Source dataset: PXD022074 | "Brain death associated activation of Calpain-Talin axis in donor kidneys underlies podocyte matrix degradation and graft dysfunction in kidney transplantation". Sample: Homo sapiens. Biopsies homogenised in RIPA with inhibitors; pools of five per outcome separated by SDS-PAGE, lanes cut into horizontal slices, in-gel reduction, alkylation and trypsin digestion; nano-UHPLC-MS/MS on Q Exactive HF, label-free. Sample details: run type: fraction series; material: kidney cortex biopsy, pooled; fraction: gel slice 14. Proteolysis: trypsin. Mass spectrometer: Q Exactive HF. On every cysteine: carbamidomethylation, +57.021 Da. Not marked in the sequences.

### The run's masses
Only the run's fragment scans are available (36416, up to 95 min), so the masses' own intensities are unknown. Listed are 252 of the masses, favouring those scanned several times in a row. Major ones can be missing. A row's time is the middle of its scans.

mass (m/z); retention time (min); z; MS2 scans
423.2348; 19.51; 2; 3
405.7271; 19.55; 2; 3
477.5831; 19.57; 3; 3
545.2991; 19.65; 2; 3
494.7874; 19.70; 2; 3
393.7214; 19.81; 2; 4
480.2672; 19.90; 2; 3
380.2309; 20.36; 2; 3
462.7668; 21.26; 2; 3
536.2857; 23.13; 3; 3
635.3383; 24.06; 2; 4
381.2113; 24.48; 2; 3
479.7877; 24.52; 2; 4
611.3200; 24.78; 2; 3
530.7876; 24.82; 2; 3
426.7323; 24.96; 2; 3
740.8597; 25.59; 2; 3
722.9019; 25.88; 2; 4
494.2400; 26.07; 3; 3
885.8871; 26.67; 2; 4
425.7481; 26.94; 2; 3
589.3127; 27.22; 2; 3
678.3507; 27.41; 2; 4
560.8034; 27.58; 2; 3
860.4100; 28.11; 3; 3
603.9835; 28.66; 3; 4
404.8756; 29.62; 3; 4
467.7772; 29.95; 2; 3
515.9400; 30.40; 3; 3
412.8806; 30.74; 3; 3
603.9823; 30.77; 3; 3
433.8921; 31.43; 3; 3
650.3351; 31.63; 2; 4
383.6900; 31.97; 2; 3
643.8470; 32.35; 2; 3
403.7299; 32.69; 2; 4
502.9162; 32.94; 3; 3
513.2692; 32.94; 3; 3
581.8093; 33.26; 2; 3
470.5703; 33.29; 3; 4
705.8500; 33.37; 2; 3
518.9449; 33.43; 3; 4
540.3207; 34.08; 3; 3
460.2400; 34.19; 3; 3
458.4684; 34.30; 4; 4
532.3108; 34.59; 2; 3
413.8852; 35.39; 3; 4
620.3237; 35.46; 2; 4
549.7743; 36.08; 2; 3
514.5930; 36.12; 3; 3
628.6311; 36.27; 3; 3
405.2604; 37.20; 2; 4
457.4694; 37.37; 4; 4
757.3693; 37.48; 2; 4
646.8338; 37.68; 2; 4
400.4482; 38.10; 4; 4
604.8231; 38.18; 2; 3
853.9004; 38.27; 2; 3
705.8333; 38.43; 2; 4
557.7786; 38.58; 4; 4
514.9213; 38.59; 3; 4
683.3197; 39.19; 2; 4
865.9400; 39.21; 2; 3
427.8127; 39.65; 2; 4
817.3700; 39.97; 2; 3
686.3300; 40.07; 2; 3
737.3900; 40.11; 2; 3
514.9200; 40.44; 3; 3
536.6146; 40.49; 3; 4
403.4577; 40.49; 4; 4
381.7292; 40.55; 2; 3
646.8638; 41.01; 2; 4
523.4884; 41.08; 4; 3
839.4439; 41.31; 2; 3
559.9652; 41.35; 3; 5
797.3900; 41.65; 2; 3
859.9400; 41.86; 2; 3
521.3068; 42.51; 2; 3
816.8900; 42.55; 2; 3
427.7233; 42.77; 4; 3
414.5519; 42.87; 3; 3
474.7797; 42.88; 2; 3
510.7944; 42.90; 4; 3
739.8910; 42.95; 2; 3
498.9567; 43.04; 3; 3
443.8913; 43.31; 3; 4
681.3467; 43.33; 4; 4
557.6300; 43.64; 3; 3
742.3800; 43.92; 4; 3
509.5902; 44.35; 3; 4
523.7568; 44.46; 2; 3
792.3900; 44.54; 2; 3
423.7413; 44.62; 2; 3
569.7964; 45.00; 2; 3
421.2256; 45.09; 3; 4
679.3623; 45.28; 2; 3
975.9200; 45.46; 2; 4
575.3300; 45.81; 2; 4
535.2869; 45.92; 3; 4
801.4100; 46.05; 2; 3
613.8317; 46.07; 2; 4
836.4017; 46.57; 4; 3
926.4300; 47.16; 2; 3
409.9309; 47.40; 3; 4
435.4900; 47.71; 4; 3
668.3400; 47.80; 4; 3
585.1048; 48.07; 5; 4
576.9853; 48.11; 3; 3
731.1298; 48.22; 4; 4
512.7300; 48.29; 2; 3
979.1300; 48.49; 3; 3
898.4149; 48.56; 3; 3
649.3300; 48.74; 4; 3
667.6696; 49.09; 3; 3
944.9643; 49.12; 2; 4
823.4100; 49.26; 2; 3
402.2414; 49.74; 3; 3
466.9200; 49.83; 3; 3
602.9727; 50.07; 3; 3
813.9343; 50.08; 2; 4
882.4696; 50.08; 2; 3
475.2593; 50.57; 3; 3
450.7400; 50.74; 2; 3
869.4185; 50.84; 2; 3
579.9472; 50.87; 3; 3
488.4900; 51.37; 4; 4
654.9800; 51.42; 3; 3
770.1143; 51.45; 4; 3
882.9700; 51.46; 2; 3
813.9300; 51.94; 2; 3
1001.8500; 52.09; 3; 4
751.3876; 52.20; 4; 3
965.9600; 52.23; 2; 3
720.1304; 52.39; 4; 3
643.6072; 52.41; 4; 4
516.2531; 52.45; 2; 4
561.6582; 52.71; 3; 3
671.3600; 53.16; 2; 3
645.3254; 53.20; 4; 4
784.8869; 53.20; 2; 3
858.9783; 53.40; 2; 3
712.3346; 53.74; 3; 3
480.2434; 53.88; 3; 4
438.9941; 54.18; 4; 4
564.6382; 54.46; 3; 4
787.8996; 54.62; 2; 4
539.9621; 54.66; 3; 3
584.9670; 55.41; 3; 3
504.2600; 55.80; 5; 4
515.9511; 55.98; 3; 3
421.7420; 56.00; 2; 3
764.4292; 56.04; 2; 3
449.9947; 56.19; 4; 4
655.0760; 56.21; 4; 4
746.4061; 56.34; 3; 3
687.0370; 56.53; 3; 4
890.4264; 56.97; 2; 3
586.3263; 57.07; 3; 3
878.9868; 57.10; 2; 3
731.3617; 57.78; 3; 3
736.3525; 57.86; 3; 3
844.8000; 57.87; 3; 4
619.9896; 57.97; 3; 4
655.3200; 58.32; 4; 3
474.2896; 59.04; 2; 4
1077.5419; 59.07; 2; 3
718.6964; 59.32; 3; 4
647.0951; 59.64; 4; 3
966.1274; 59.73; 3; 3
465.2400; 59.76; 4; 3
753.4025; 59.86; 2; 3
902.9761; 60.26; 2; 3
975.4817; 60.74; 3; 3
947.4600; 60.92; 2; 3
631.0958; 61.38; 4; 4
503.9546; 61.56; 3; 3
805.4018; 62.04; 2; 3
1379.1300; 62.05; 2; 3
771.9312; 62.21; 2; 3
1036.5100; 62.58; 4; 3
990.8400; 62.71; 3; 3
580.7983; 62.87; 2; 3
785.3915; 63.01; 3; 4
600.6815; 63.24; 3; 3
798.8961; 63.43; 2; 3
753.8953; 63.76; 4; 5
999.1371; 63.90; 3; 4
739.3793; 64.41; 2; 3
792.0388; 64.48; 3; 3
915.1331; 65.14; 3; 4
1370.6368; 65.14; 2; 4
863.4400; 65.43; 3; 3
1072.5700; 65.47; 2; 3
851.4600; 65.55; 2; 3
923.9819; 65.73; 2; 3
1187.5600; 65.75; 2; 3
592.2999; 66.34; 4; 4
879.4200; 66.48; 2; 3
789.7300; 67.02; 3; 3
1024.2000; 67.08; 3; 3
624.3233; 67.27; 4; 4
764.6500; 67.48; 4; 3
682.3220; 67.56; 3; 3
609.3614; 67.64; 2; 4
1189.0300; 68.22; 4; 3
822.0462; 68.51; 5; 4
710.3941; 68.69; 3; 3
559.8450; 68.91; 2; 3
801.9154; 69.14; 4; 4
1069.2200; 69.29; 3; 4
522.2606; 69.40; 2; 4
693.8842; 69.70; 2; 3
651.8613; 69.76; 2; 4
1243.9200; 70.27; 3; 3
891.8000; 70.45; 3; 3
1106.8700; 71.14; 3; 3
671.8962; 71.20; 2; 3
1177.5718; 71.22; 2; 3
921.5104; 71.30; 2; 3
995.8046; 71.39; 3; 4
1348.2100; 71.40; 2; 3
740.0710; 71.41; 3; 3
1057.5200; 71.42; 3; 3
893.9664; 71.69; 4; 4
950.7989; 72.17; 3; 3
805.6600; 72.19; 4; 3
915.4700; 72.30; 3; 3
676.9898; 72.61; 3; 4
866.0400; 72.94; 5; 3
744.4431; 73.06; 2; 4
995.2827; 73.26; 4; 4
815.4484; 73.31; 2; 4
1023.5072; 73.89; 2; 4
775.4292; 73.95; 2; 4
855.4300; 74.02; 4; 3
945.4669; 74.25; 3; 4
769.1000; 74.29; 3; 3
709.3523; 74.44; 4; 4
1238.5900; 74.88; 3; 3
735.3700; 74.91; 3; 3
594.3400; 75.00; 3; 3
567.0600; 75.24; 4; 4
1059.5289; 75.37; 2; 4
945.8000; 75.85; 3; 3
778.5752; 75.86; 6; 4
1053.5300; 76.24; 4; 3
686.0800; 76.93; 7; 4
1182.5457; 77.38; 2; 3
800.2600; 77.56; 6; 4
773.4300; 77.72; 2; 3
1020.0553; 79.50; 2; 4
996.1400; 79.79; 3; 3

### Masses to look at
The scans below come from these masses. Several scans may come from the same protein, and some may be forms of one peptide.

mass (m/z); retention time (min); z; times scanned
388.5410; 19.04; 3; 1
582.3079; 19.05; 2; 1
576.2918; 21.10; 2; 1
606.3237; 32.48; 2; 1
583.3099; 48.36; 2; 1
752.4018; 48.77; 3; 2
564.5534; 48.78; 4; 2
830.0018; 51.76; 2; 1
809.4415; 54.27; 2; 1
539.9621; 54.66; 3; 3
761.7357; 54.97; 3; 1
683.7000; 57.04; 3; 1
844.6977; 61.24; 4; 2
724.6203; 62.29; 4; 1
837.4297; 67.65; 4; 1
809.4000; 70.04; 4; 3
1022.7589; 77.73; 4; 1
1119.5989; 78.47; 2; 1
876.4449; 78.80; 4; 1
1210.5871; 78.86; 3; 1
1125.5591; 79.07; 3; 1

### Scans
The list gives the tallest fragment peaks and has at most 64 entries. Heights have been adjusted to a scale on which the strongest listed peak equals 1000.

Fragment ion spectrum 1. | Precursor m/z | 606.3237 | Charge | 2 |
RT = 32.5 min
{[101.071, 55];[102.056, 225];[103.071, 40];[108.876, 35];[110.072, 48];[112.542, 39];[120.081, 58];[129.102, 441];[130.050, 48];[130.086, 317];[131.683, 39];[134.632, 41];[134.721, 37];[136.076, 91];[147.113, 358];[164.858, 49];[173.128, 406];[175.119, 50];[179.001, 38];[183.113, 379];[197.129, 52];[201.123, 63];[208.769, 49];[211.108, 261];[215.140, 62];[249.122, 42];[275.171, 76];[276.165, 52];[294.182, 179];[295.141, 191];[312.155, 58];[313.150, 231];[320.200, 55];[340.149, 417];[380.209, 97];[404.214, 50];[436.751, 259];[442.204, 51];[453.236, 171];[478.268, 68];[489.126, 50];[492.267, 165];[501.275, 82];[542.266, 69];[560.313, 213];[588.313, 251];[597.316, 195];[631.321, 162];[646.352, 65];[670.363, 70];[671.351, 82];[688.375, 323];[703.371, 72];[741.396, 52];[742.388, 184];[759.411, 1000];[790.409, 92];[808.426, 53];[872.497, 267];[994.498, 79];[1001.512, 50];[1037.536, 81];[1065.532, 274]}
Peptide: (-17.03)-QVEIAQREGAK, probability 0.99
Ions assigned: {"101.071": "Q immonium", "102.056": "E immonium", "129.102": "y(1)-H2O", "130.086": "y(1)-NH3", "147.113": "y(1)", "183.113": "a(2)", "201.123": "y(2)-NH3", "211.108": "b(2)", "275.171": "y(3)", "312.155": "a(3)", "340.149": "b(3)", "380.209": "y(7)^2", "404.214": "y(4)", "436.751": "y(8)^2", "453.236": "b(4)", "492.267": "y(9)-H2O^2", "501.275": "y(9)^2", "560.313": "y(5)", "597.316": "parent-H2O^2", "670.363": "y(6)-H2O", "671.351": "y(6)-NH3", "688.375": "y(6)", "741.396": "y(7)-H2O", "742.388": "y(7)-NH3", "759.411": "y(7)", "808.426": "b(7)", "872.497": "y(8)", "994.498": "b(9)", "1037.536": "a(10)", "1065.532": "b(10)"}

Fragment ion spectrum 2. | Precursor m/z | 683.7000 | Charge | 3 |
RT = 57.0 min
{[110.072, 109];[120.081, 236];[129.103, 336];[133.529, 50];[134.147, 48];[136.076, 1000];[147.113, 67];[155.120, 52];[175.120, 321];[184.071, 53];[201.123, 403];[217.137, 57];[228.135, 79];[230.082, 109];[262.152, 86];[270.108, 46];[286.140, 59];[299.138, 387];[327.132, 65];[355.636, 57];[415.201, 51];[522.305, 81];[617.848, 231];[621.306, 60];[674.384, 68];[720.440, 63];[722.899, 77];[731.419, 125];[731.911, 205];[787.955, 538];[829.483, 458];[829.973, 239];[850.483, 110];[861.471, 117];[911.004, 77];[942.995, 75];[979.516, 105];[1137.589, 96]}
Peptide: YYM(+15.99)LNIEAAKDLLYRR as its M+1 isotope, probability 0.99
Ions assigned: {"136.076": "Y immonium", "175.120": "y(1)", "228.135": "LN internal", "299.138": "a(2)", "327.132": "b(2)", "617.848": "y(10)^2", "674.384": "y(11)^2", "720.440": "y(5)", "722.899": "y(12)-NH3^2", "731.419": "y(12)^2", "787.955": "y(13)^2", "861.471": "y(14)^2", "911.004": "y(15)-CH4SO^2", "942.995": "y(15)^2"}

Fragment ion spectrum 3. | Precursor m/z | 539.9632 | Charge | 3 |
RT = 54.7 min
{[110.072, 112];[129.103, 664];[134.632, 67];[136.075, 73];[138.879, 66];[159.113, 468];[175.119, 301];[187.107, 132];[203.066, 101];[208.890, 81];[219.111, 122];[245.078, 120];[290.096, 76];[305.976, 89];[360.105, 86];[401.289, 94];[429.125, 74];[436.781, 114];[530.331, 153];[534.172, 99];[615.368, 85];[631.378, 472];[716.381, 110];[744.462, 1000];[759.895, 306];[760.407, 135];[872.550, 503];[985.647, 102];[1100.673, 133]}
Peptide: VSSDEDLKLTELLR, probability 0.99
Ions assigned: {"159.113": "a(2)", "175.119": "y(1)", "187.107": "b(2)", "203.066": "SD internal", "245.078": "DE internal", "290.096": "SSD internal", "360.105": "DED internal", "401.289": "y(3)", "436.781": "y(7)^2", "530.331": "y(4)", "615.368": "y(10)^2", "631.378": "y(5)", "716.381": "y(12)^2", "744.462": "y(6)", "759.895": "y(13)^2", "872.550": "y(7)", "985.647": "y(8)", "1100.673": "y(9)"}

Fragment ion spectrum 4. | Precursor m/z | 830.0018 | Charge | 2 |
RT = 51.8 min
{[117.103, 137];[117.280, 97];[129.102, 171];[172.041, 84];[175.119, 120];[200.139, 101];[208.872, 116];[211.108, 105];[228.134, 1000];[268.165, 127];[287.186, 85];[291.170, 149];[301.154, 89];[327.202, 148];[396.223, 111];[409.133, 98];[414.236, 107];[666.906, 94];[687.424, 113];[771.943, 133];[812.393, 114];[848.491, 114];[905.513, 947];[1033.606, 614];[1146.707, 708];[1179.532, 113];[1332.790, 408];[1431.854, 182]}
Peptide: VQVSVLKGQVYILGR, probability 0.99
Ions assigned: {"175.119": "y(1)", "200.139": "a(2)", "211.108": "b(2)-NH3", "228.134": "b(2)", "327.202": "b(3)", "396.223": "b(4)-H2O", "414.236": "b(4)", "666.906": "y(12)^2", "771.943": "y(14)-NH3^2", "848.491": "y(7)", "905.513": "y(8)", "1033.606": "y(9)", "1146.707": "y(10)", "1332.790": "y(12)", "1431.854": "y(13)"}

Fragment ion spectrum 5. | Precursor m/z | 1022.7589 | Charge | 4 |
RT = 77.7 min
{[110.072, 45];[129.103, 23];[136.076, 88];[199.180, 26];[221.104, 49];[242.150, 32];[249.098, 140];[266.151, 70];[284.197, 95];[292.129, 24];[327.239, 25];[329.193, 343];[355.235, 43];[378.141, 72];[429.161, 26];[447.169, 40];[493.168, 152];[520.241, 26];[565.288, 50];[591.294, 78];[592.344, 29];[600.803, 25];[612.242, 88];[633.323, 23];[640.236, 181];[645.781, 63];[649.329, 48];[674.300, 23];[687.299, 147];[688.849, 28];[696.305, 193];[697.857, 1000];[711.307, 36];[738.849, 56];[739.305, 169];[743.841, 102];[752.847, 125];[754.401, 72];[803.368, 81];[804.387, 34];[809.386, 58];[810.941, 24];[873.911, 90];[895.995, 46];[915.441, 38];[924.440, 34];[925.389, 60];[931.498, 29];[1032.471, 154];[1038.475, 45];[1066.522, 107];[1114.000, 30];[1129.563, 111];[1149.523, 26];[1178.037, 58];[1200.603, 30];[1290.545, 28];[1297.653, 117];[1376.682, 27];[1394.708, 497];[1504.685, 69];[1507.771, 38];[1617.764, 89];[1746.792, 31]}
Peptide: (-17.03)-QHEDFVWLHDTLIETTDYAGLIIPPAPTKPDFDGPR, probability 0.99
Ions assigned: {"110.072": "H immonium", "136.076": "Y immonium", "221.104": "a(2)", "242.150": "AGL internal", "249.098": "b(2)", "266.151": "PPA internal", "284.197": "GLI internal", "292.129": "YAG internal", "329.193": "y(3)", "355.235": "AGLI internal", "378.141": "b(3)", "447.169": "ETTD internal", "493.168": "b(4)", "565.288": "y(10)^2", "591.294": "y(5)", "592.344": "PPAPTK internal", "600.803": "y(11)^2", "612.242": "a(5)", "640.236": "b(5)", "645.781": "b(10)^2", "649.329": "y(12)^2", "687.299": "b(11)-H2O^2", "688.849": "y(13)-H2O^2", "696.305": "b(11)^2", "697.857": "y(13)^2", "711.307": "a(6)", "739.305": "b(6)", "743.841": "b(12)-H2O^2", "752.847": "b(12)^2", "754.401": "y(14)^2", "803.368": "y(7)", "809.386": "b(13)^2", "810.941": "y(15)^2", "873.911": "b(14)^2", "895.995": "y(17)^2", "924.440": "b(15)^2", "925.389": "b(7)", "1032.471": "b(17)^2", "1038.475": "b(8)", "1114.000": "b(18)^2", "1129.563": "y(10)", "1149.523": "b(19)^2", "1178.037": "b(20)^2", "1200.603": "y(11)", "1290.545": "b(10)", "1297.653": "y(12)", "1394.708": "y(13)", "1504.685": "b(12)", "1617.764": "b(13)"}

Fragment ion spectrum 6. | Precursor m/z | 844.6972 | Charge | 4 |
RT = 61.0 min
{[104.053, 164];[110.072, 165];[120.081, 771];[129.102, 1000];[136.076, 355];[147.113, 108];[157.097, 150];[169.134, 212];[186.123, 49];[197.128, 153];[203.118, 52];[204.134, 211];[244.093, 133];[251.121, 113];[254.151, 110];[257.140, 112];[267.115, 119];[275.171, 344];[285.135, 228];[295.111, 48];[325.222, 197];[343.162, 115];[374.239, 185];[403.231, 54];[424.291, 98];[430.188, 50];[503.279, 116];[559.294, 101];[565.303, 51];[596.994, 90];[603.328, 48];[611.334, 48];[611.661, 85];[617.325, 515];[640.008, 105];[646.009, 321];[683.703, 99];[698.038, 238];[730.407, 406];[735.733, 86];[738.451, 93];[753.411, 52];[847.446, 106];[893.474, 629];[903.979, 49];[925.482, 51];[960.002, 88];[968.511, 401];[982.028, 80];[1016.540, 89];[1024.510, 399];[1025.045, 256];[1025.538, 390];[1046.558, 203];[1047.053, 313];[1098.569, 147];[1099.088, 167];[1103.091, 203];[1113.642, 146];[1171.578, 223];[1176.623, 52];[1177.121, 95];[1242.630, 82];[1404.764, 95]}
Peptide: GVPVKVTNVKDGTTHQTSLELFMYLNEVAGK, probability 0.99
Ions assigned: {"104.053": "M immonium", "110.072": "H immonium", "120.081": "F immonium", "129.102": "a(2)", "136.076": "Y immonium", "147.113": "y(1)", "157.097": "b(2)", "169.134": "VP-CO internal", "186.123": "y(2)-H2O", "197.128": "VP internal", "204.134": "y(2)", "244.093": "NE internal", "254.151": "b(3)", "267.115": "MY-CO internal", "275.171": "y(3)", "295.111": "MY internal", "325.222": "PVK internal", "343.162": "NEV internal", "374.239": "y(4)", "424.291": "VPVK internal", "503.279": "y(5)", "617.325": "y(6)", "698.038": "b(20)^3", "730.407": "y(7)", "735.733": "b(21)^3", "893.474": "y(8)", "925.482": "b(18)^2", "982.028": "b(19)^2", "1024.510": "y(9)", "1046.558": "b(20)^2", "1047.053": "b(20)^2 iso1", "1103.091": "b(21)^2", "1171.578": "y(10)", "1176.623": "b(22)^2", "1177.121": "b(22)^2 iso1"}

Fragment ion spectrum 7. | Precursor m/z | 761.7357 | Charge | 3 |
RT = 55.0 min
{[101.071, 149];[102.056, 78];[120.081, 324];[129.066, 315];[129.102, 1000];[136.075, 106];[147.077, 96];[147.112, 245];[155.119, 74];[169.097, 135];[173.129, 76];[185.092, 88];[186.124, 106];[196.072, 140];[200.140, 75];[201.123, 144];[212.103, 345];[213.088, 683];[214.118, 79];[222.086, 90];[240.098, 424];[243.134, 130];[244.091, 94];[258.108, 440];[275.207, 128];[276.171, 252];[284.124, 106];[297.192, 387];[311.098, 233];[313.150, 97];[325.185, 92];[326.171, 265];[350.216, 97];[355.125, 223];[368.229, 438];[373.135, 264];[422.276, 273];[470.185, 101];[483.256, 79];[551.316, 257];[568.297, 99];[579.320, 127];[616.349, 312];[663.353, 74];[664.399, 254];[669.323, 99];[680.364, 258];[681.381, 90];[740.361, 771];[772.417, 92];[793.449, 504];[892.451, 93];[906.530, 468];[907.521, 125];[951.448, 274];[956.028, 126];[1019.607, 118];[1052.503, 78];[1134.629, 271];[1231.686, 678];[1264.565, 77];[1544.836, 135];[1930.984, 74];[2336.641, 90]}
Peptide: (+27.99)-TQDPAKAPNTPDILEIEFKK, probability 0.85; else other, probability 0.15
Ions assigned: {"101.071": "Q immonium", "102.056": "a(1)", "120.081": "F immonium", "129.102": "y(1)-H2O", "147.112": "y(1)", "169.097": "PA internal", "185.092": "DP-CO internal", "200.140": "AK internal", "212.103": "PN internal", "213.088": "DP internal", "240.098": "b(2)-H2O", "243.134": "LE internal", "244.091": "QD internal", "258.108": "b(2)", "275.207": "y(2)", "276.171": "FK internal", "284.124": "DPA internal", "297.192": "PAK internal", "313.150": "PNT internal", "326.171": "PDI internal", "355.125": "b(3)-H2O", "368.229": "PAKA internal", "373.135": "b(3)", "422.276": "y(3)", "470.185": "b(4)", "551.316": "y(4)", "568.297": "PDILE internal", "579.320": "PAKAPN internal", "616.349": "y(10)^2", "664.399": "y(5)", "669.323": "b(6)", "681.381": "PDILEI internal", "740.361": "b(7)", "772.417": "y(13)^2", "793.449": "y(6)", "906.530": "y(7)", "907.521": "y(16)^2", "951.448": "b(9)", "956.028": "y(17)^2", "1019.607": "y(8)", "1052.503": "b(10)", "1134.629": "y(9)", "1231.686": "y(10)", "1264.565": "b(12)"}

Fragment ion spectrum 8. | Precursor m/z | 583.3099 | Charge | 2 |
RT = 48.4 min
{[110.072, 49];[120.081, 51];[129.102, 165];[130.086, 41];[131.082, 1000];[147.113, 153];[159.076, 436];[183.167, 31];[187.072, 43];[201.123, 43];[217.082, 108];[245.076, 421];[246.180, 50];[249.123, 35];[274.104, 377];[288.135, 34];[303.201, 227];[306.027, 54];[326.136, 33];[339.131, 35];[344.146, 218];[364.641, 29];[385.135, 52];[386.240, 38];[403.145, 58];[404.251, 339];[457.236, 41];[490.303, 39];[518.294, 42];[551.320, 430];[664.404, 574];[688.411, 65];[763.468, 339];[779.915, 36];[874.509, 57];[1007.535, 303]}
Peptide: SADEVLFTGVK, probability 0.99
Ions assigned: {"120.081": "F immonium", "129.102": "y(1)-H2O", "130.086": "y(1)-NH3", "131.082": "a(2)", "147.113": "y(1)", "159.076": "b(2)", "187.072": "AD internal", "217.082": "DE-CO internal", "245.076": "DE internal", "246.180": "y(2)", "249.123": "FT internal", "274.104": "b(3)", "303.201": "y(3)", "326.136": "DEV-H2O internal", "344.146": "DEV internal", "385.135": "b(4)-H2O", "386.240": "y(4)-H2O", "403.145": "b(4)", "404.251": "y(4)", "551.320": "y(5)", "664.404": "y(6)", "763.468": "y(7)", "874.509": "y(8)-H2O", "1007.535": "y(9)"}

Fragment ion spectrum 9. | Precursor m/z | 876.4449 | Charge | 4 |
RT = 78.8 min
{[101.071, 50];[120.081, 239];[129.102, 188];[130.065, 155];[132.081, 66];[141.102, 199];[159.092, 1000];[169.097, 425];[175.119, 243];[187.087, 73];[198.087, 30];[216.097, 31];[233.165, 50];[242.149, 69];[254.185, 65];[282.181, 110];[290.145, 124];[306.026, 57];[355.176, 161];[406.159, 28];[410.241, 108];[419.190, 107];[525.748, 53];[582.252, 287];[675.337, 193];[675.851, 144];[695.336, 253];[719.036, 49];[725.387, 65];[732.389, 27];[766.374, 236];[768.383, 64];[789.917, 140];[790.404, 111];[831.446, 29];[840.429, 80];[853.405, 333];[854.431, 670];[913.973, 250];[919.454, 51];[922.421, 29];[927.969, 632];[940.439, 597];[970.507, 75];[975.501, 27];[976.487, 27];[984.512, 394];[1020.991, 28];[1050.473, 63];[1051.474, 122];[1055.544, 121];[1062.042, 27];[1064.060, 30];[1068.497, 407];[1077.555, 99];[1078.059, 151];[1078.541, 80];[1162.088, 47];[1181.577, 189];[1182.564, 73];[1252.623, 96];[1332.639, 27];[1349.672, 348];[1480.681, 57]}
Peptide: KVFIEDVSREFVEEFIWPAIQSSALYEDR, probability 0.99
Ions assigned: {"101.071": "Q immonium", "120.081": "F immonium", "141.102": "PA-CO internal", "159.092": "W immonium", "169.097": "PA internal", "175.119": "y(1)", "198.087": "QS-H2O internal", "216.097": "QS internal", "242.149": "IQ internal", "282.181": "PAI internal", "290.145": "y(2)", "355.176": "WPA internal", "406.159": "EEF internal", "410.241": "PAIQ internal", "419.190": "y(3)", "525.748": "y(9)-H2O^2", "582.252": "y(4)", "675.337": "y(12)^2", "675.851": "b(11)^2", "695.336": "y(5)", "725.387": "b(12)^2", "732.389": "b(6)", "766.374": "y(6)", "768.383": "y(13)^2", "789.917": "b(13)^2", "853.405": "y(7)", "854.431": "b(14)^2", "919.454": "b(15)-NH3^2", "922.421": "y(8)-H2O", "927.969": "b(15)^2", "940.439": "y(8)", "975.501": "b(16)-H2O^2", "984.512": "b(16)^2", "1050.473": "y(9)-H2O", "1051.474": "y(9)-NH3", "1068.497": "y(9)", "1077.555": "b(17)^2", "1078.059": "b(17)^2 iso1", "1181.577": "y(10)", "1252.623": "y(11)", "1332.639": "y(12)-NH3", "1349.672": "y(12)"}

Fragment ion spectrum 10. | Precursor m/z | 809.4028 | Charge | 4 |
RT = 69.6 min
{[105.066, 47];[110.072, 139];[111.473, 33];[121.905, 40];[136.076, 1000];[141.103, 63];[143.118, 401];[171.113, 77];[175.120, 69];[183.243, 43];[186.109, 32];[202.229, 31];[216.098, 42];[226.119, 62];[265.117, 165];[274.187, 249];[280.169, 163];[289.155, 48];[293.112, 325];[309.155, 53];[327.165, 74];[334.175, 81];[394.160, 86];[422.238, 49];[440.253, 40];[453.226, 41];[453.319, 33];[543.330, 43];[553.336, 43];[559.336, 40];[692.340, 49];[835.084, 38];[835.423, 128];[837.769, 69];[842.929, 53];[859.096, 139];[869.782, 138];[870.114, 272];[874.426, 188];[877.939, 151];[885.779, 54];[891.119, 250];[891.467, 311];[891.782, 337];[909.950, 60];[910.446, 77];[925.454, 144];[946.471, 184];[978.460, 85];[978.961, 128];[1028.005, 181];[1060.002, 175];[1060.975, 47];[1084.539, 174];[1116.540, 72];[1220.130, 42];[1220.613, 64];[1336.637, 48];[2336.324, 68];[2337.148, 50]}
Peptide: GIYETPAGTILYHAHLDIEAFTM(+15.99)DREVR, probability 0.90
Ions assigned: {"110.072": "H immonium", "136.076": "Y immonium", "143.118": "a(2)", "171.113": "b(2)", "175.120": "y(1)", "226.119": "PAG internal", "265.117": "YE-CO internal", "274.187": "y(2)", "280.169": "y(4)^2", "293.112": "YE internal", "327.165": "TPAG internal", "334.175": "b(3)", "394.160": "YET internal", "440.253": "PAGTI internal", "553.336": "PAGTIL internal", "559.336": "y(4)", "835.084": "y(21)^3", "874.426": "y(14)^2", "877.939": "y(15)-CH4SO^2", "891.119": "y(23)^3", "909.950": "y(15)^2", "910.446": "y(15)^2 iso1", "946.471": "y(16)-CH4SO^2", "978.460": "y(16)^2", "978.961": "y(16)^2 iso1", "1028.005": "y(17)-CH4SO^2", "1060.002": "y(17)^2", "1116.540": "y(18)^2"}

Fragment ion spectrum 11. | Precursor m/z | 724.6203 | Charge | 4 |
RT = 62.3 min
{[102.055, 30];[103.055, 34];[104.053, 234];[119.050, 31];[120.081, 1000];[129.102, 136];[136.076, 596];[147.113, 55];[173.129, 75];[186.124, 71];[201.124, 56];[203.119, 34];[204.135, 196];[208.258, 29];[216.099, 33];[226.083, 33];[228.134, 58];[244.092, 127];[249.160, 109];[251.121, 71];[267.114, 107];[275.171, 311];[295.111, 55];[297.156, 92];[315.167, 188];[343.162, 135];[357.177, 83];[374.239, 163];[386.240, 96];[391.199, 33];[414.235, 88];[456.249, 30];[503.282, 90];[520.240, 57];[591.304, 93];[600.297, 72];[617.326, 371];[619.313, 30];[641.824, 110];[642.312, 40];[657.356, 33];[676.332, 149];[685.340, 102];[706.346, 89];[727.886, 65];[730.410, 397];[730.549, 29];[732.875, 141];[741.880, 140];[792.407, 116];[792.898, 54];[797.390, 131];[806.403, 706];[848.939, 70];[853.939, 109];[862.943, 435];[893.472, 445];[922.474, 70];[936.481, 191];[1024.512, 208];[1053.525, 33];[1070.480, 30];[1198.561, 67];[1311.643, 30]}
Compared with scan 6, the neutral mass is about 480.31 Da lighter. The peaks in common include scan 6's y(2), y(3), y(4), y(5), y(6), y(7), y(8) and y(9). Shifted by that mass, divided by the ion's charge: that scan's b(18)^2 to 685.340 (b(13)^2 here), b(19)^2 to 741.880 (b(14)^2 here), b(20)^2 to 806.403 (b(15)^2 here), b(21)^2 to 862.943 (b(16)^2 here), b(22)^2 to 936.481 (b(17)^2 here).
Peptide: VTNVKDGTTHQTSLELFMYLNEVAGK, probability 0.99
Ions assigned: {"102.055": "E immonium", "104.053": "M immonium", "120.081": "F immonium", "129.102": "y(1)-H2O", "136.076": "Y immonium", "147.113": "y(1)", "173.129": "a(2)", "186.124": "y(2)-H2O", "201.124": "b(2)", "204.135": "y(2)", "216.099": "TN internal", "226.083": "NE-H2O internal", "228.134": "LN internal", "244.092": "NE internal", "267.114": "MY-CO internal", "275.171": "y(3)", "295.111": "MY internal", "297.156": "b(3)-H2O", "315.167": "b(3)", "343.162": "NEV internal", "357.177": "LNE internal", "374.239": "y(4)", "386.240": "a(4)", "391.199": "YLN internal", "414.235": "b(4)", "456.249": "LNEV internal", "503.282": "y(5)", "520.240": "YLNE internal", "591.304": "b(11)^2", "600.297": "y(6)-NH3", "617.326": "y(6)", "641.824": "b(12)^2", "657.356": "b(6)", "676.332": "b(13)-H2O^2", "685.340": "b(13)^2", "730.410": "y(7)", "732.875": "b(14)-H2O^2", "741.880": "b(14)^2", "797.390": "b(15)-H2O^2", "806.403": "b(15)^2", "848.939": "y(15)-H2O^2", "853.939": "b(16)-H2O^2", "862.943": "b(16)^2", "893.472": "y(8)", "936.481": "b(17)^2", "1024.512": "y(9)", "1053.525": "b(10)"}

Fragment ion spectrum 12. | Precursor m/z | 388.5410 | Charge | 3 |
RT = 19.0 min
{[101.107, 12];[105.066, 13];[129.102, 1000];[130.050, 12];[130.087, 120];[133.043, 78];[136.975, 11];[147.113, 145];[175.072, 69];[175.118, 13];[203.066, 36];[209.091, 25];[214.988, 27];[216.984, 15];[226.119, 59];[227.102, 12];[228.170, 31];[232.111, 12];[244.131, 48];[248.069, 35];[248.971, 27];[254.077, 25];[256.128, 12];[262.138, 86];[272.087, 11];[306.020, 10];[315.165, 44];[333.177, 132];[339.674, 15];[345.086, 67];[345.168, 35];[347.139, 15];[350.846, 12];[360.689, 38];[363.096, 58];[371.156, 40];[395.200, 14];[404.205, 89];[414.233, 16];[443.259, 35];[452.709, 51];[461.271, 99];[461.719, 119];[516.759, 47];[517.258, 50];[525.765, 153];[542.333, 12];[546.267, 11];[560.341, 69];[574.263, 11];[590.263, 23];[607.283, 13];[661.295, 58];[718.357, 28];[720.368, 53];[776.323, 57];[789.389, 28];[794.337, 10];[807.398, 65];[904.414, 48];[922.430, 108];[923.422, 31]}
Peptide: IKDSCVKADK, probability 0.99
Ions assigned: {"101.107": "K immonium", "129.102": "y(1)-H2O", "130.087": "y(1)-NH3", "133.043": "C(cam) immonium", "147.113": "y(1)", "175.072": "DS-CO internal", "203.066": "DS internal", "228.170": "VK internal", "244.131": "y(2)-H2O", "248.069": "SC internal", "262.138": "y(2)", "315.165": "y(3)-H2O", "333.177": "y(3)", "345.086": "DSC-H2O internal", "347.139": "SCV internal", "350.846": "y(9)^3", "360.689": "y(6)^2", "363.096": "DSC internal", "395.200": "y(7)-H2O^2", "404.205": "y(7)^2", "414.233": "VKAD internal", "443.259": "y(4)-H2O", "452.709": "y(8)-H2O^2", "461.271": "y(4)", "461.719": "y(8)^2", "516.759": "y(9)-H2O^2", "517.258": "y(9)-NH3^2", "525.765": "y(9)^2", "542.333": "y(5)-H2O", "560.341": "y(5)", "720.368": "y(6)", "789.389": "y(7)-H2O", "807.398": "y(7)", "904.414": "y(8)-H2O", "922.430": "y(8)"}

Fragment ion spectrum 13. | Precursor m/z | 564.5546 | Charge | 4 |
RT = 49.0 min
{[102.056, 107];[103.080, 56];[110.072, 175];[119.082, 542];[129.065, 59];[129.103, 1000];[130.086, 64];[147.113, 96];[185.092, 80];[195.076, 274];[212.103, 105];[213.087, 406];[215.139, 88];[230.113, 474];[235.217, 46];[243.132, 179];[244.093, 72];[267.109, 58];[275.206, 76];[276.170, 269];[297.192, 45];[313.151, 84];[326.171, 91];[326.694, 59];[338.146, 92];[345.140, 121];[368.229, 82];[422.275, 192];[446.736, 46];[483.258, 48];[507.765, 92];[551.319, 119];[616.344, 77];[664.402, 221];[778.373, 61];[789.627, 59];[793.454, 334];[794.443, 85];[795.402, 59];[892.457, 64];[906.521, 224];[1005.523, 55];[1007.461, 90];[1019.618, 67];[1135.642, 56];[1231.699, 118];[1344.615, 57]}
Against scan 7, this peptide measures about 28.00 Da lighter. The peaks in common include scan 7's y(3), y(4), y(5), y(6), y(7), y(8), y(10) and y(10)^2. Moved by the same mass: that scan's b(2) to 230.113, b(3) to 345.140.
Peptide: TQDPAKAPNTPDILEIEFKK, probability 0.99
Ions assigned: {"102.056": "E immonium", "129.103": "y(1)-H2O", "130.086": "y(1)-NH3", "147.113": "y(1)", "212.103": "b(2)-H2O", "213.087": "b(2)-NH3", "215.139": "LE-CO internal", "230.113": "b(2)", "243.132": "LE internal", "244.093": "QD internal", "275.206": "y(2)", "276.170": "FK internal", "297.192": "PAK internal", "313.151": "PNT internal", "326.171": "PDI internal", "345.140": "b(3)", "368.229": "PAKA internal", "422.275": "y(3)", "551.319": "y(4)", "616.344": "y(10)^2", "664.402": "y(5)", "793.454": "y(6)", "906.521": "y(7)", "1007.461": "b(10)-NH3", "1019.618": "y(8)", "1231.699": "y(10)"}

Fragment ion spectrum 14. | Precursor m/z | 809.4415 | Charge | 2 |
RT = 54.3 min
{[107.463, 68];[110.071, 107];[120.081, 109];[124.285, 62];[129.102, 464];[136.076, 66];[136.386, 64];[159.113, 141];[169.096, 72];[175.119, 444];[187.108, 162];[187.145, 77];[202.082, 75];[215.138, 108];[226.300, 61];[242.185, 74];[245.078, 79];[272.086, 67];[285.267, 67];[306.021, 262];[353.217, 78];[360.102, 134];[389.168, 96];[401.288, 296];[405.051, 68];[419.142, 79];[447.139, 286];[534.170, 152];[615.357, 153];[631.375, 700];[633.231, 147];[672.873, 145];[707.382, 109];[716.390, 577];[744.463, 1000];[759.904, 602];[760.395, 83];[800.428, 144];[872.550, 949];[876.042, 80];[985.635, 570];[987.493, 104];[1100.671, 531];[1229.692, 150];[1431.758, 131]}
Same neutral mass as scan 3, in a different charge state and at about the same time. The peaks in common include scan 3's y(5), y(6), y(7), y(8), y(9), y(10)^2, y(12)^2 and y(13)^2.
Peptide: VSSDEDLKLTELLR, probability 0.99
Ions assigned: {"159.113": "a(2)", "169.096": "b(2)-H2O", "175.119": "y(1)", "187.108": "b(2)", "187.145": "LT-CO internal", "215.138": "LT internal", "242.185": "LK internal", "245.078": "DE internal", "360.102": "DED internal", "389.168": "b(4)", "401.288": "y(3)", "419.142": "SSDE internal", "447.139": "SDED internal", "615.357": "y(10)^2", "631.375": "y(5)", "633.231": "b(6)", "672.873": "y(11)^2", "707.382": "y(12)-H2O^2", "716.390": "y(12)^2", "744.463": "y(6)", "759.904": "y(13)^2", "800.428": "parent-H2O^2", "872.550": "y(7)", "985.635": "y(8)", "987.493": "b(9)", "1100.671": "y(9)", "1229.692": "y(10)", "1431.758": "y(12)"}

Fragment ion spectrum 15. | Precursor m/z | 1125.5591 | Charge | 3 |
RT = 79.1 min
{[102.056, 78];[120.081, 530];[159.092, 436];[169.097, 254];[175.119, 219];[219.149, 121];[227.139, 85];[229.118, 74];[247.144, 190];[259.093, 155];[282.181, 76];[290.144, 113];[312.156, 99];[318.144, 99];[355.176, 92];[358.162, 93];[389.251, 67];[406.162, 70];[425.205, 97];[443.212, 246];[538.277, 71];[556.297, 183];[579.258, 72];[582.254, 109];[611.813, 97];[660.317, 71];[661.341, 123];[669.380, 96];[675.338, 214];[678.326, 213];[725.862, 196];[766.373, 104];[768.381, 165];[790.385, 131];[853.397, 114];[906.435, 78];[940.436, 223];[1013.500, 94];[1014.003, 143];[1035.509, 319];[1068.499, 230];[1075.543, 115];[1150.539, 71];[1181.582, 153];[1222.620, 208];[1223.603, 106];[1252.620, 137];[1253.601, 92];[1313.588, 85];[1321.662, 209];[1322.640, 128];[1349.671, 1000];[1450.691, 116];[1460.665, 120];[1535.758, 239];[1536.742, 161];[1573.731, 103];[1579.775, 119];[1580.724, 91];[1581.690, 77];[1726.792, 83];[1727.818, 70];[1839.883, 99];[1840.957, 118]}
Compared with scan 9, the neutral mass is about 128.10 Da lighter. The peaks in common include that scan's y(7), y(8), y(9), y(10), y(11), y(12), y(12)^2 and y(13)^2. Moved by the same mass, divided by the ion's charge: scan 9's b(11)^2 to 611.813 (b(10)^2 here), b(12)^2 to 661.341 (b(11)^2 here), b(13)^2 to 725.862 (b(12)^2 here), b(17)^2 to 1013.500 (b(16)^2 here).
Peptide: VFIEDVSREFVEEFIWPAIQSSALYEDR, probability 0.98
Ions assigned: {"102.056": "E immonium", "120.081": "F immonium", "159.092": "W immonium", "169.097": "PA internal", "175.119": "y(1)", "219.149": "a(2)", "229.118": "VE internal", "247.144": "b(2)", "259.093": "EE internal", "282.181": "PAI internal", "290.144": "y(2)", "355.176": "WPA internal", "358.162": "IED internal", "406.162": "EEF internal", "538.277": "b(9)^2", "582.254": "y(4)", "611.813": "b(10)^2", "661.341": "b(11)^2", "675.338": "y(12)^2", "725.862": "b(12)^2", "766.373": "y(6)", "768.381": "y(13)^2", "853.397": "y(7)", "940.436": "y(8)", "1013.500": "b(16)^2", "1014.003": "b(16)^2 iso1", "1068.499": "y(9)", "1075.543": "b(9)", "1181.582": "y(10)", "1222.620": "b(10)", "1252.620": "y(11)", "1321.662": "b(11)", "1349.671": "y(12)", "1535.758": "y(13)", "1579.775": "b(13)"}

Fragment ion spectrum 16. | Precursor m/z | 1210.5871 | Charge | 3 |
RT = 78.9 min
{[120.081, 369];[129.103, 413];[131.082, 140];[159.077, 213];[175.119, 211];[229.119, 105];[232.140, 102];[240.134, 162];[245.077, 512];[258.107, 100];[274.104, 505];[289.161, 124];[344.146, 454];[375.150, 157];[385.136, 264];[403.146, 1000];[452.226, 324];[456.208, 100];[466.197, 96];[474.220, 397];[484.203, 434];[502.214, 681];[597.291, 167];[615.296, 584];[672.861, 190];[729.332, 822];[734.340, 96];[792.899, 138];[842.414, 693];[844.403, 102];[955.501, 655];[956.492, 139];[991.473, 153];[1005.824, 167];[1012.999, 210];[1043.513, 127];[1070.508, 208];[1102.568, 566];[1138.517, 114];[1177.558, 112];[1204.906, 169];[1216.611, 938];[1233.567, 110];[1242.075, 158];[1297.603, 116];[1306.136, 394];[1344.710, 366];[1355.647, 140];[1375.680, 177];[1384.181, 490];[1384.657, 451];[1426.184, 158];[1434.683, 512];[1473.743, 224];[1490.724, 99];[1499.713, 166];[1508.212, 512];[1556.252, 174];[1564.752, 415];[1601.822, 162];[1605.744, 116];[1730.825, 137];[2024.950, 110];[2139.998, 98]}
Against scan 8, the neutral mass is about 2464.13 Da heavier. Shared peaks include that scan's b(2), b(3) and b(4).
Peptide: SADEVLFTGVKEVDDFFEQEKNFLINYYNR, probability 0.99
Ions assigned: {"120.081": "F immonium", "131.082": "a(2)", "159.077": "b(2)", "175.119": "y(1)", "229.119": "EV internal", "245.077": "DE internal", "258.107": "EQ internal", "274.104": "b(3)", "289.161": "y(2)", "344.146": "DEV internal", "375.150": "a(4)", "385.136": "b(4)-H2O", "403.146": "b(4)", "452.226": "y(3)", "474.220": "a(5)", "484.203": "b(5)-H2O", "502.214": "b(5)", "597.291": "b(6)-H2O", "615.296": "b(6)", "672.861": "y(10)^2", "729.332": "y(5)", "792.899": "y(12)-NH3^2", "842.414": "y(6)", "955.501": "y(7)", "1012.999": "y(15)^2", "1070.508": "y(16)^2", "1102.568": "y(8)", "1177.558": "y(18)^2", "1204.906": "parent-NH3^3", "1216.611": "y(9)", "1233.567": "y(19)-NH3^2", "1242.075": "y(19)^2", "1297.603": "y(20)-NH3^2", "1306.136": "y(20)^2", "1344.710": "y(10)", "1355.647": "y(21)^2", "1375.680": "y(22)-NH3^2", "1384.181": "y(22)^2", "1426.184": "y(23)-NH3^2", "1434.683": "y(23)^2", "1473.743": "y(11)", "1490.724": "b(14)", "1499.713": "b(26)-NH3^2", "1508.212": "b(26)^2", "1556.252": "y(25)-NH3^2", "1564.752": "y(25)^2", "1601.822": "y(12)", "1605.744": "b(15)", "1730.825": "y(13)", "2024.950": "y(15)", "2139.998": "y(16)"}

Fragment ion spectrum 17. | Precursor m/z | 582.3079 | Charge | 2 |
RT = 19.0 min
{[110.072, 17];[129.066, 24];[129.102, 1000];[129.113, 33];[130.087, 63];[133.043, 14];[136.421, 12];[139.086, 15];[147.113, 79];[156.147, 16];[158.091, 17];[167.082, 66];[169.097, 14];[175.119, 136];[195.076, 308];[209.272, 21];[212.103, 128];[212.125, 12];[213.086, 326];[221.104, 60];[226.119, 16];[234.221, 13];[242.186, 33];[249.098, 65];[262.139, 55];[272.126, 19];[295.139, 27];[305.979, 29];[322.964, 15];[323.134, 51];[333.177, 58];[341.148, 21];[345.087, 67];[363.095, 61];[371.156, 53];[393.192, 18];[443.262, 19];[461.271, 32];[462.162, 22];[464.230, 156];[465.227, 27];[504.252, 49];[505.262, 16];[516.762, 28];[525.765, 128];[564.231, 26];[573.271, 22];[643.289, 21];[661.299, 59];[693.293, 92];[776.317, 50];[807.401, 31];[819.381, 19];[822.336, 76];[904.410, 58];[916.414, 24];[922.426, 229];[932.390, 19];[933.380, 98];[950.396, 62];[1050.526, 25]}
Same neutral mass as scan 12, at another charge and at about the same time. Recurring here: scan 12's y(1), y(2), y(3), y(4), y(7), y(8) and y(9)^2.
Peptide: IKDSCVKADK, probability 0.99
Ions assigned: {"129.102": "y(1)-H2O", "130.087": "y(1)-NH3", "133.043": "C(cam) immonium", "147.113": "y(1)", "242.186": "b(2)", "262.139": "y(2)", "333.177": "y(3)", "443.262": "y(4)-H2O", "461.271": "y(4)", "516.762": "y(9)-H2O^2", "525.765": "y(9)^2", "807.401": "y(7)", "904.410": "y(8)-H2O", "922.426": "y(8)", "1050.526": "y(9)"}

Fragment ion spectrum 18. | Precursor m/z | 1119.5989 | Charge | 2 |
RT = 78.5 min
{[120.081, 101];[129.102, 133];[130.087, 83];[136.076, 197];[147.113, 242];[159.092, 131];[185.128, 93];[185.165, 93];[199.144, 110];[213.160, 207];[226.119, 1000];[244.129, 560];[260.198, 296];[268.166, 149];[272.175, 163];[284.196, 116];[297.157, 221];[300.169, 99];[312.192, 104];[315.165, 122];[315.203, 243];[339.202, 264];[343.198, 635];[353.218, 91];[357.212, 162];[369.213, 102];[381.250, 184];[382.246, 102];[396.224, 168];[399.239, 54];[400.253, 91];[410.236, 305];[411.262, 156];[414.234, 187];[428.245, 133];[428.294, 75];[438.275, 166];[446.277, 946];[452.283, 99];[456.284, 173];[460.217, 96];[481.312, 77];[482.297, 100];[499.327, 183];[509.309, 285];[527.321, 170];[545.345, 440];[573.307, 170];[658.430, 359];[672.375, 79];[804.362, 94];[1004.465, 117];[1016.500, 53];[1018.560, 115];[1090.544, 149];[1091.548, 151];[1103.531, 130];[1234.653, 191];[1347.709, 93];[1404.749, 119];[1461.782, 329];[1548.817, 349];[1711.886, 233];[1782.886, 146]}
Peptide: GSVVLAYSGGLDTSCILVWLK, probability 0.99
Ions assigned: {"129.102": "y(1)-H2O", "130.087": "y(1)-NH3", "136.076": "Y immonium", "147.113": "y(1)", "159.092": "W immonium", "185.128": "LA internal", "185.165": "VL-CO internal", "199.144": "VV internal", "213.160": "VL internal", "226.119": "b(3)-H2O", "244.129": "b(3)", "260.198": "y(2)", "272.175": "WL-CO internal", "284.196": "VLA internal", "300.169": "WL internal", "315.165": "SGGL internal", "315.203": "a(4)", "343.198": "b(4)", "399.239": "LVW internal", "438.275": "b(5)-H2O", "446.277": "y(3)", "456.284": "b(5)", "499.327": "a(6)", "509.309": "b(6)-H2O", "527.321": "b(6)", "545.345": "y(4)", "658.430": "y(5)", "672.375": "b(7)-H2O", "1234.653": "y(10)", "1404.749": "y(12)", "1461.782": "y(13)", "1548.817": "y(14)", "1711.886": "y(15)", "1782.886": "y(16)"}

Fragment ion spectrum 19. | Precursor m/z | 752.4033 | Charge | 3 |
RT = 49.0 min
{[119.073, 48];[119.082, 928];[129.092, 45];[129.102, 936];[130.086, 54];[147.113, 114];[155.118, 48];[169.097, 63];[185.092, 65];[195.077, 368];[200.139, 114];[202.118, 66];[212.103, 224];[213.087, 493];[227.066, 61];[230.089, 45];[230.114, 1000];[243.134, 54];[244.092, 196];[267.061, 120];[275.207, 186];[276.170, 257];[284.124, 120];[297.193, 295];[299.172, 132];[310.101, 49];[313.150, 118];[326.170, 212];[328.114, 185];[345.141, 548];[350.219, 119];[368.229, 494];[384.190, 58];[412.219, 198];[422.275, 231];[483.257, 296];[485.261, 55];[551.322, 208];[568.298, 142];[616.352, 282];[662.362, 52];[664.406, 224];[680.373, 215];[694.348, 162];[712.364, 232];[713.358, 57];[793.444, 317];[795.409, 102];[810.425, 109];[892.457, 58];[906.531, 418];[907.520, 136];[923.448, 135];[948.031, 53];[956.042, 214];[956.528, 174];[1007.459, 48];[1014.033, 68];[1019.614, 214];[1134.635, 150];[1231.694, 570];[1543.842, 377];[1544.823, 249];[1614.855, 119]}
The same neutral mass as scan 13, in a different charge state and at about the same time. Shared peaks include that scan's y(3), y(4), y(5), y(6), y(7), y(8), y(10) and y(10)^2.
Peptide: TQDPAKAPNTPDILEIEFKK, probability 0.99
Ions assigned: {"129.102": "y(1)-H2O", "130.086": "y(1)-NH3", "147.113": "y(1)", "169.097": "PA internal", "200.139": "AK internal", "202.118": "a(2)", "212.103": "b(2)-H2O", "213.087": "b(2)-NH3", "230.114": "b(2)", "243.134": "LE internal", "244.092": "QD internal", "275.207": "y(2)", "276.170": "FK internal", "284.124": "DPA internal", "297.193": "PAK internal", "313.150": "PNT internal", "326.170": "PDI internal", "328.114": "b(3)-NH3", "345.141": "b(3)", "368.229": "PAKA internal", "384.190": "APNT internal", "412.219": "DPAK internal", "422.275": "y(3)", "485.261": "LEIE internal", "551.322": "y(4)", "568.298": "PDILE internal", "616.352": "y(10)^2", "664.406": "y(5)", "694.348": "b(7)-H2O", "712.364": "b(7)", "793.444": "y(6)", "906.531": "y(7)", "907.520": "y(16)^2", "923.448": "b(9)", "956.042": "y(17)^2", "1019.614": "y(8)", "1134.635": "y(9)", "1231.694": "y(10)", "1543.842": "y(13)", "1614.855": "y(14)"}

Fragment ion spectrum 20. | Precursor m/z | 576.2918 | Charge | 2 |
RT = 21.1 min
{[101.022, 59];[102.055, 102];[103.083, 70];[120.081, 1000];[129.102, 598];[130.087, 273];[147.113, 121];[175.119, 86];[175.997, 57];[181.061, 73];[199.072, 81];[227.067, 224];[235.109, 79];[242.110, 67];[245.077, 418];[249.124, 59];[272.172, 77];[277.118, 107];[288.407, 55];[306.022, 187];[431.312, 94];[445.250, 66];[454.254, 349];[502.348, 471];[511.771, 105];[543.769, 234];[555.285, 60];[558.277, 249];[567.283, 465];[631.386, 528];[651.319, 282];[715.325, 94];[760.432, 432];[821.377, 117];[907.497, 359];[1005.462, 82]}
Peptide: EDFEEARKK, probability 0.90
Ions assigned: {"102.055": "a(1)", "120.081": "F immonium", "129.102": "y(1)-H2O", "130.087": "y(1)-NH3", "147.113": "y(1)", "227.067": "b(2)-H2O", "245.077": "b(2)", "249.124": "FE-CO internal", "277.118": "FE internal", "431.312": "y(3)", "445.250": "y(7)-H2O^2", "454.254": "y(7)^2", "502.348": "y(4)", "511.771": "y(8)^2", "567.283": "parent-H2O^2", "631.386": "y(5)", "760.432": "y(6)", "907.497": "y(7)", "1005.462": "b(8)"}

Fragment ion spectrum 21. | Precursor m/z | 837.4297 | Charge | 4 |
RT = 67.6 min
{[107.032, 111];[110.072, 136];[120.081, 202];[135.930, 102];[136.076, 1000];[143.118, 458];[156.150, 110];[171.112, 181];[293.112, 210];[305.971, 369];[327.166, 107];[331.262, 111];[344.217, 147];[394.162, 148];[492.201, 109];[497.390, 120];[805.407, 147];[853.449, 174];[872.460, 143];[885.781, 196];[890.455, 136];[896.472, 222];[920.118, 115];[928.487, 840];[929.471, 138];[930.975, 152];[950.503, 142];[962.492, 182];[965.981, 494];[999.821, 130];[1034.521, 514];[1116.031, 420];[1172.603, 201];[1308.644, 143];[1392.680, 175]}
Relative to scan 10, the neutral mass is about 112.11 Da heavier. The peaks in common include scan 10's b(2). Shifted by that mass, divided by the ion's charge: scan 10's y(15)^2 to 965.981 (y(16)^2 here), y(18)^2 to 1172.603 (y(19)^2 here), y(21)^3 to 872.460 (y(22)^3 here), y(23)^3 to 928.487 (y(24)^3 here).
Peptide: GIYETPAGTILYHAHLDIEAFTMDREVRK, probability 0.90
Ions assigned: {"110.072": "H immonium", "120.081": "F immonium", "136.076": "Y immonium", "143.118": "a(2)", "171.112": "b(2)", "293.112": "YE internal", "327.166": "TPAG internal", "344.217": "y(5)^2", "394.162": "YET internal", "805.407": "y(13)^2", "853.449": "y(21)^3", "872.460": "y(22)^3", "928.487": "y(24)^3", "965.981": "y(16)^2", "1172.603": "y(19)^2"}

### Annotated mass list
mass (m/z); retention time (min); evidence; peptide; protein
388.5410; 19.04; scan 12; IKDSCVKADK; SNX5
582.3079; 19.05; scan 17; IKDSCVKADK; SNX5
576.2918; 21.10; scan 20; EDFEEARKK; ASS1
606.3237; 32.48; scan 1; (-17.03)-QVEIAQREGAK; ASS1
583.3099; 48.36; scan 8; SADEVLFTGVK; SNX5
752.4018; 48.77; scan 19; TQDPAKAPNTPDILEIEFKK; ASS1
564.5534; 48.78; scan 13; TQDPAKAPNTPDILEIEFKK; ASS1
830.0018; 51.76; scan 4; VQVSVLKGQVYILGR; ASS1
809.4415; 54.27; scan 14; VSSDEDLKLTELLR; SNX5
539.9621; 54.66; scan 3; VSSDEDLKLTELLR; SNX5
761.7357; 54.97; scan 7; (+27.99)-TQDPAKAPNTPDILEIEFKK; ASS1
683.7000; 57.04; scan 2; YYM(+15.99)LNIEAAKDLLYRR as its M+1 isotope; SNX5
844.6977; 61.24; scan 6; GVPVKVTNVKDGTTHQTSLELFMYLNEVAGK; ASS1
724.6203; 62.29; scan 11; VTNVKDGTTHQTSLELFMYLNEVAGK; ASS1
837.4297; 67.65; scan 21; GIYETPAGTILYHAHLDIEAFTMDREVRK; ASS1
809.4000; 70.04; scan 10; GIYETPAGTILYHAHLDIEAFTM(+15.99)DREVR; ASS1
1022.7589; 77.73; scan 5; (-17.03)-QHEDFVWLHDTLIETTDYAGLIIPPAPTKPDFDGPR; SNX5
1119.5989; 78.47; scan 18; GSVVLAYSGGLDTSCILVWLK; ASS1
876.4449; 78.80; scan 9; KVFIEDVSREFVEEFIWPAIQSSALYEDR; ASS1
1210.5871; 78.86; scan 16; SADEVLFTGVKEVDDFFEQEKNFLINYYNR; SNX5
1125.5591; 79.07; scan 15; VFIEDVSREFVEEFIWPAIQSSALYEDR; ASS1

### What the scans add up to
- Scans 1, 4, 6, 7, 9, 10, 11, 13, 15, 18, 19, 20 and 21: 11 peptides of Argininosuccinate synthase (ASS1, P00966). These scans cover residues 5-25, 42-50, 58-86, 102-112, 210-260, 280-308 and 349-363 of its 412 residues.
- Scans 2, 3, 5, 8, 12, 14, 16 and 17: 6 peptides of Sorting nexin-5 (SNX5, Q9Y5X3). These scans cover residues 68-103, 193-232 and 283-312 of its 404 residues.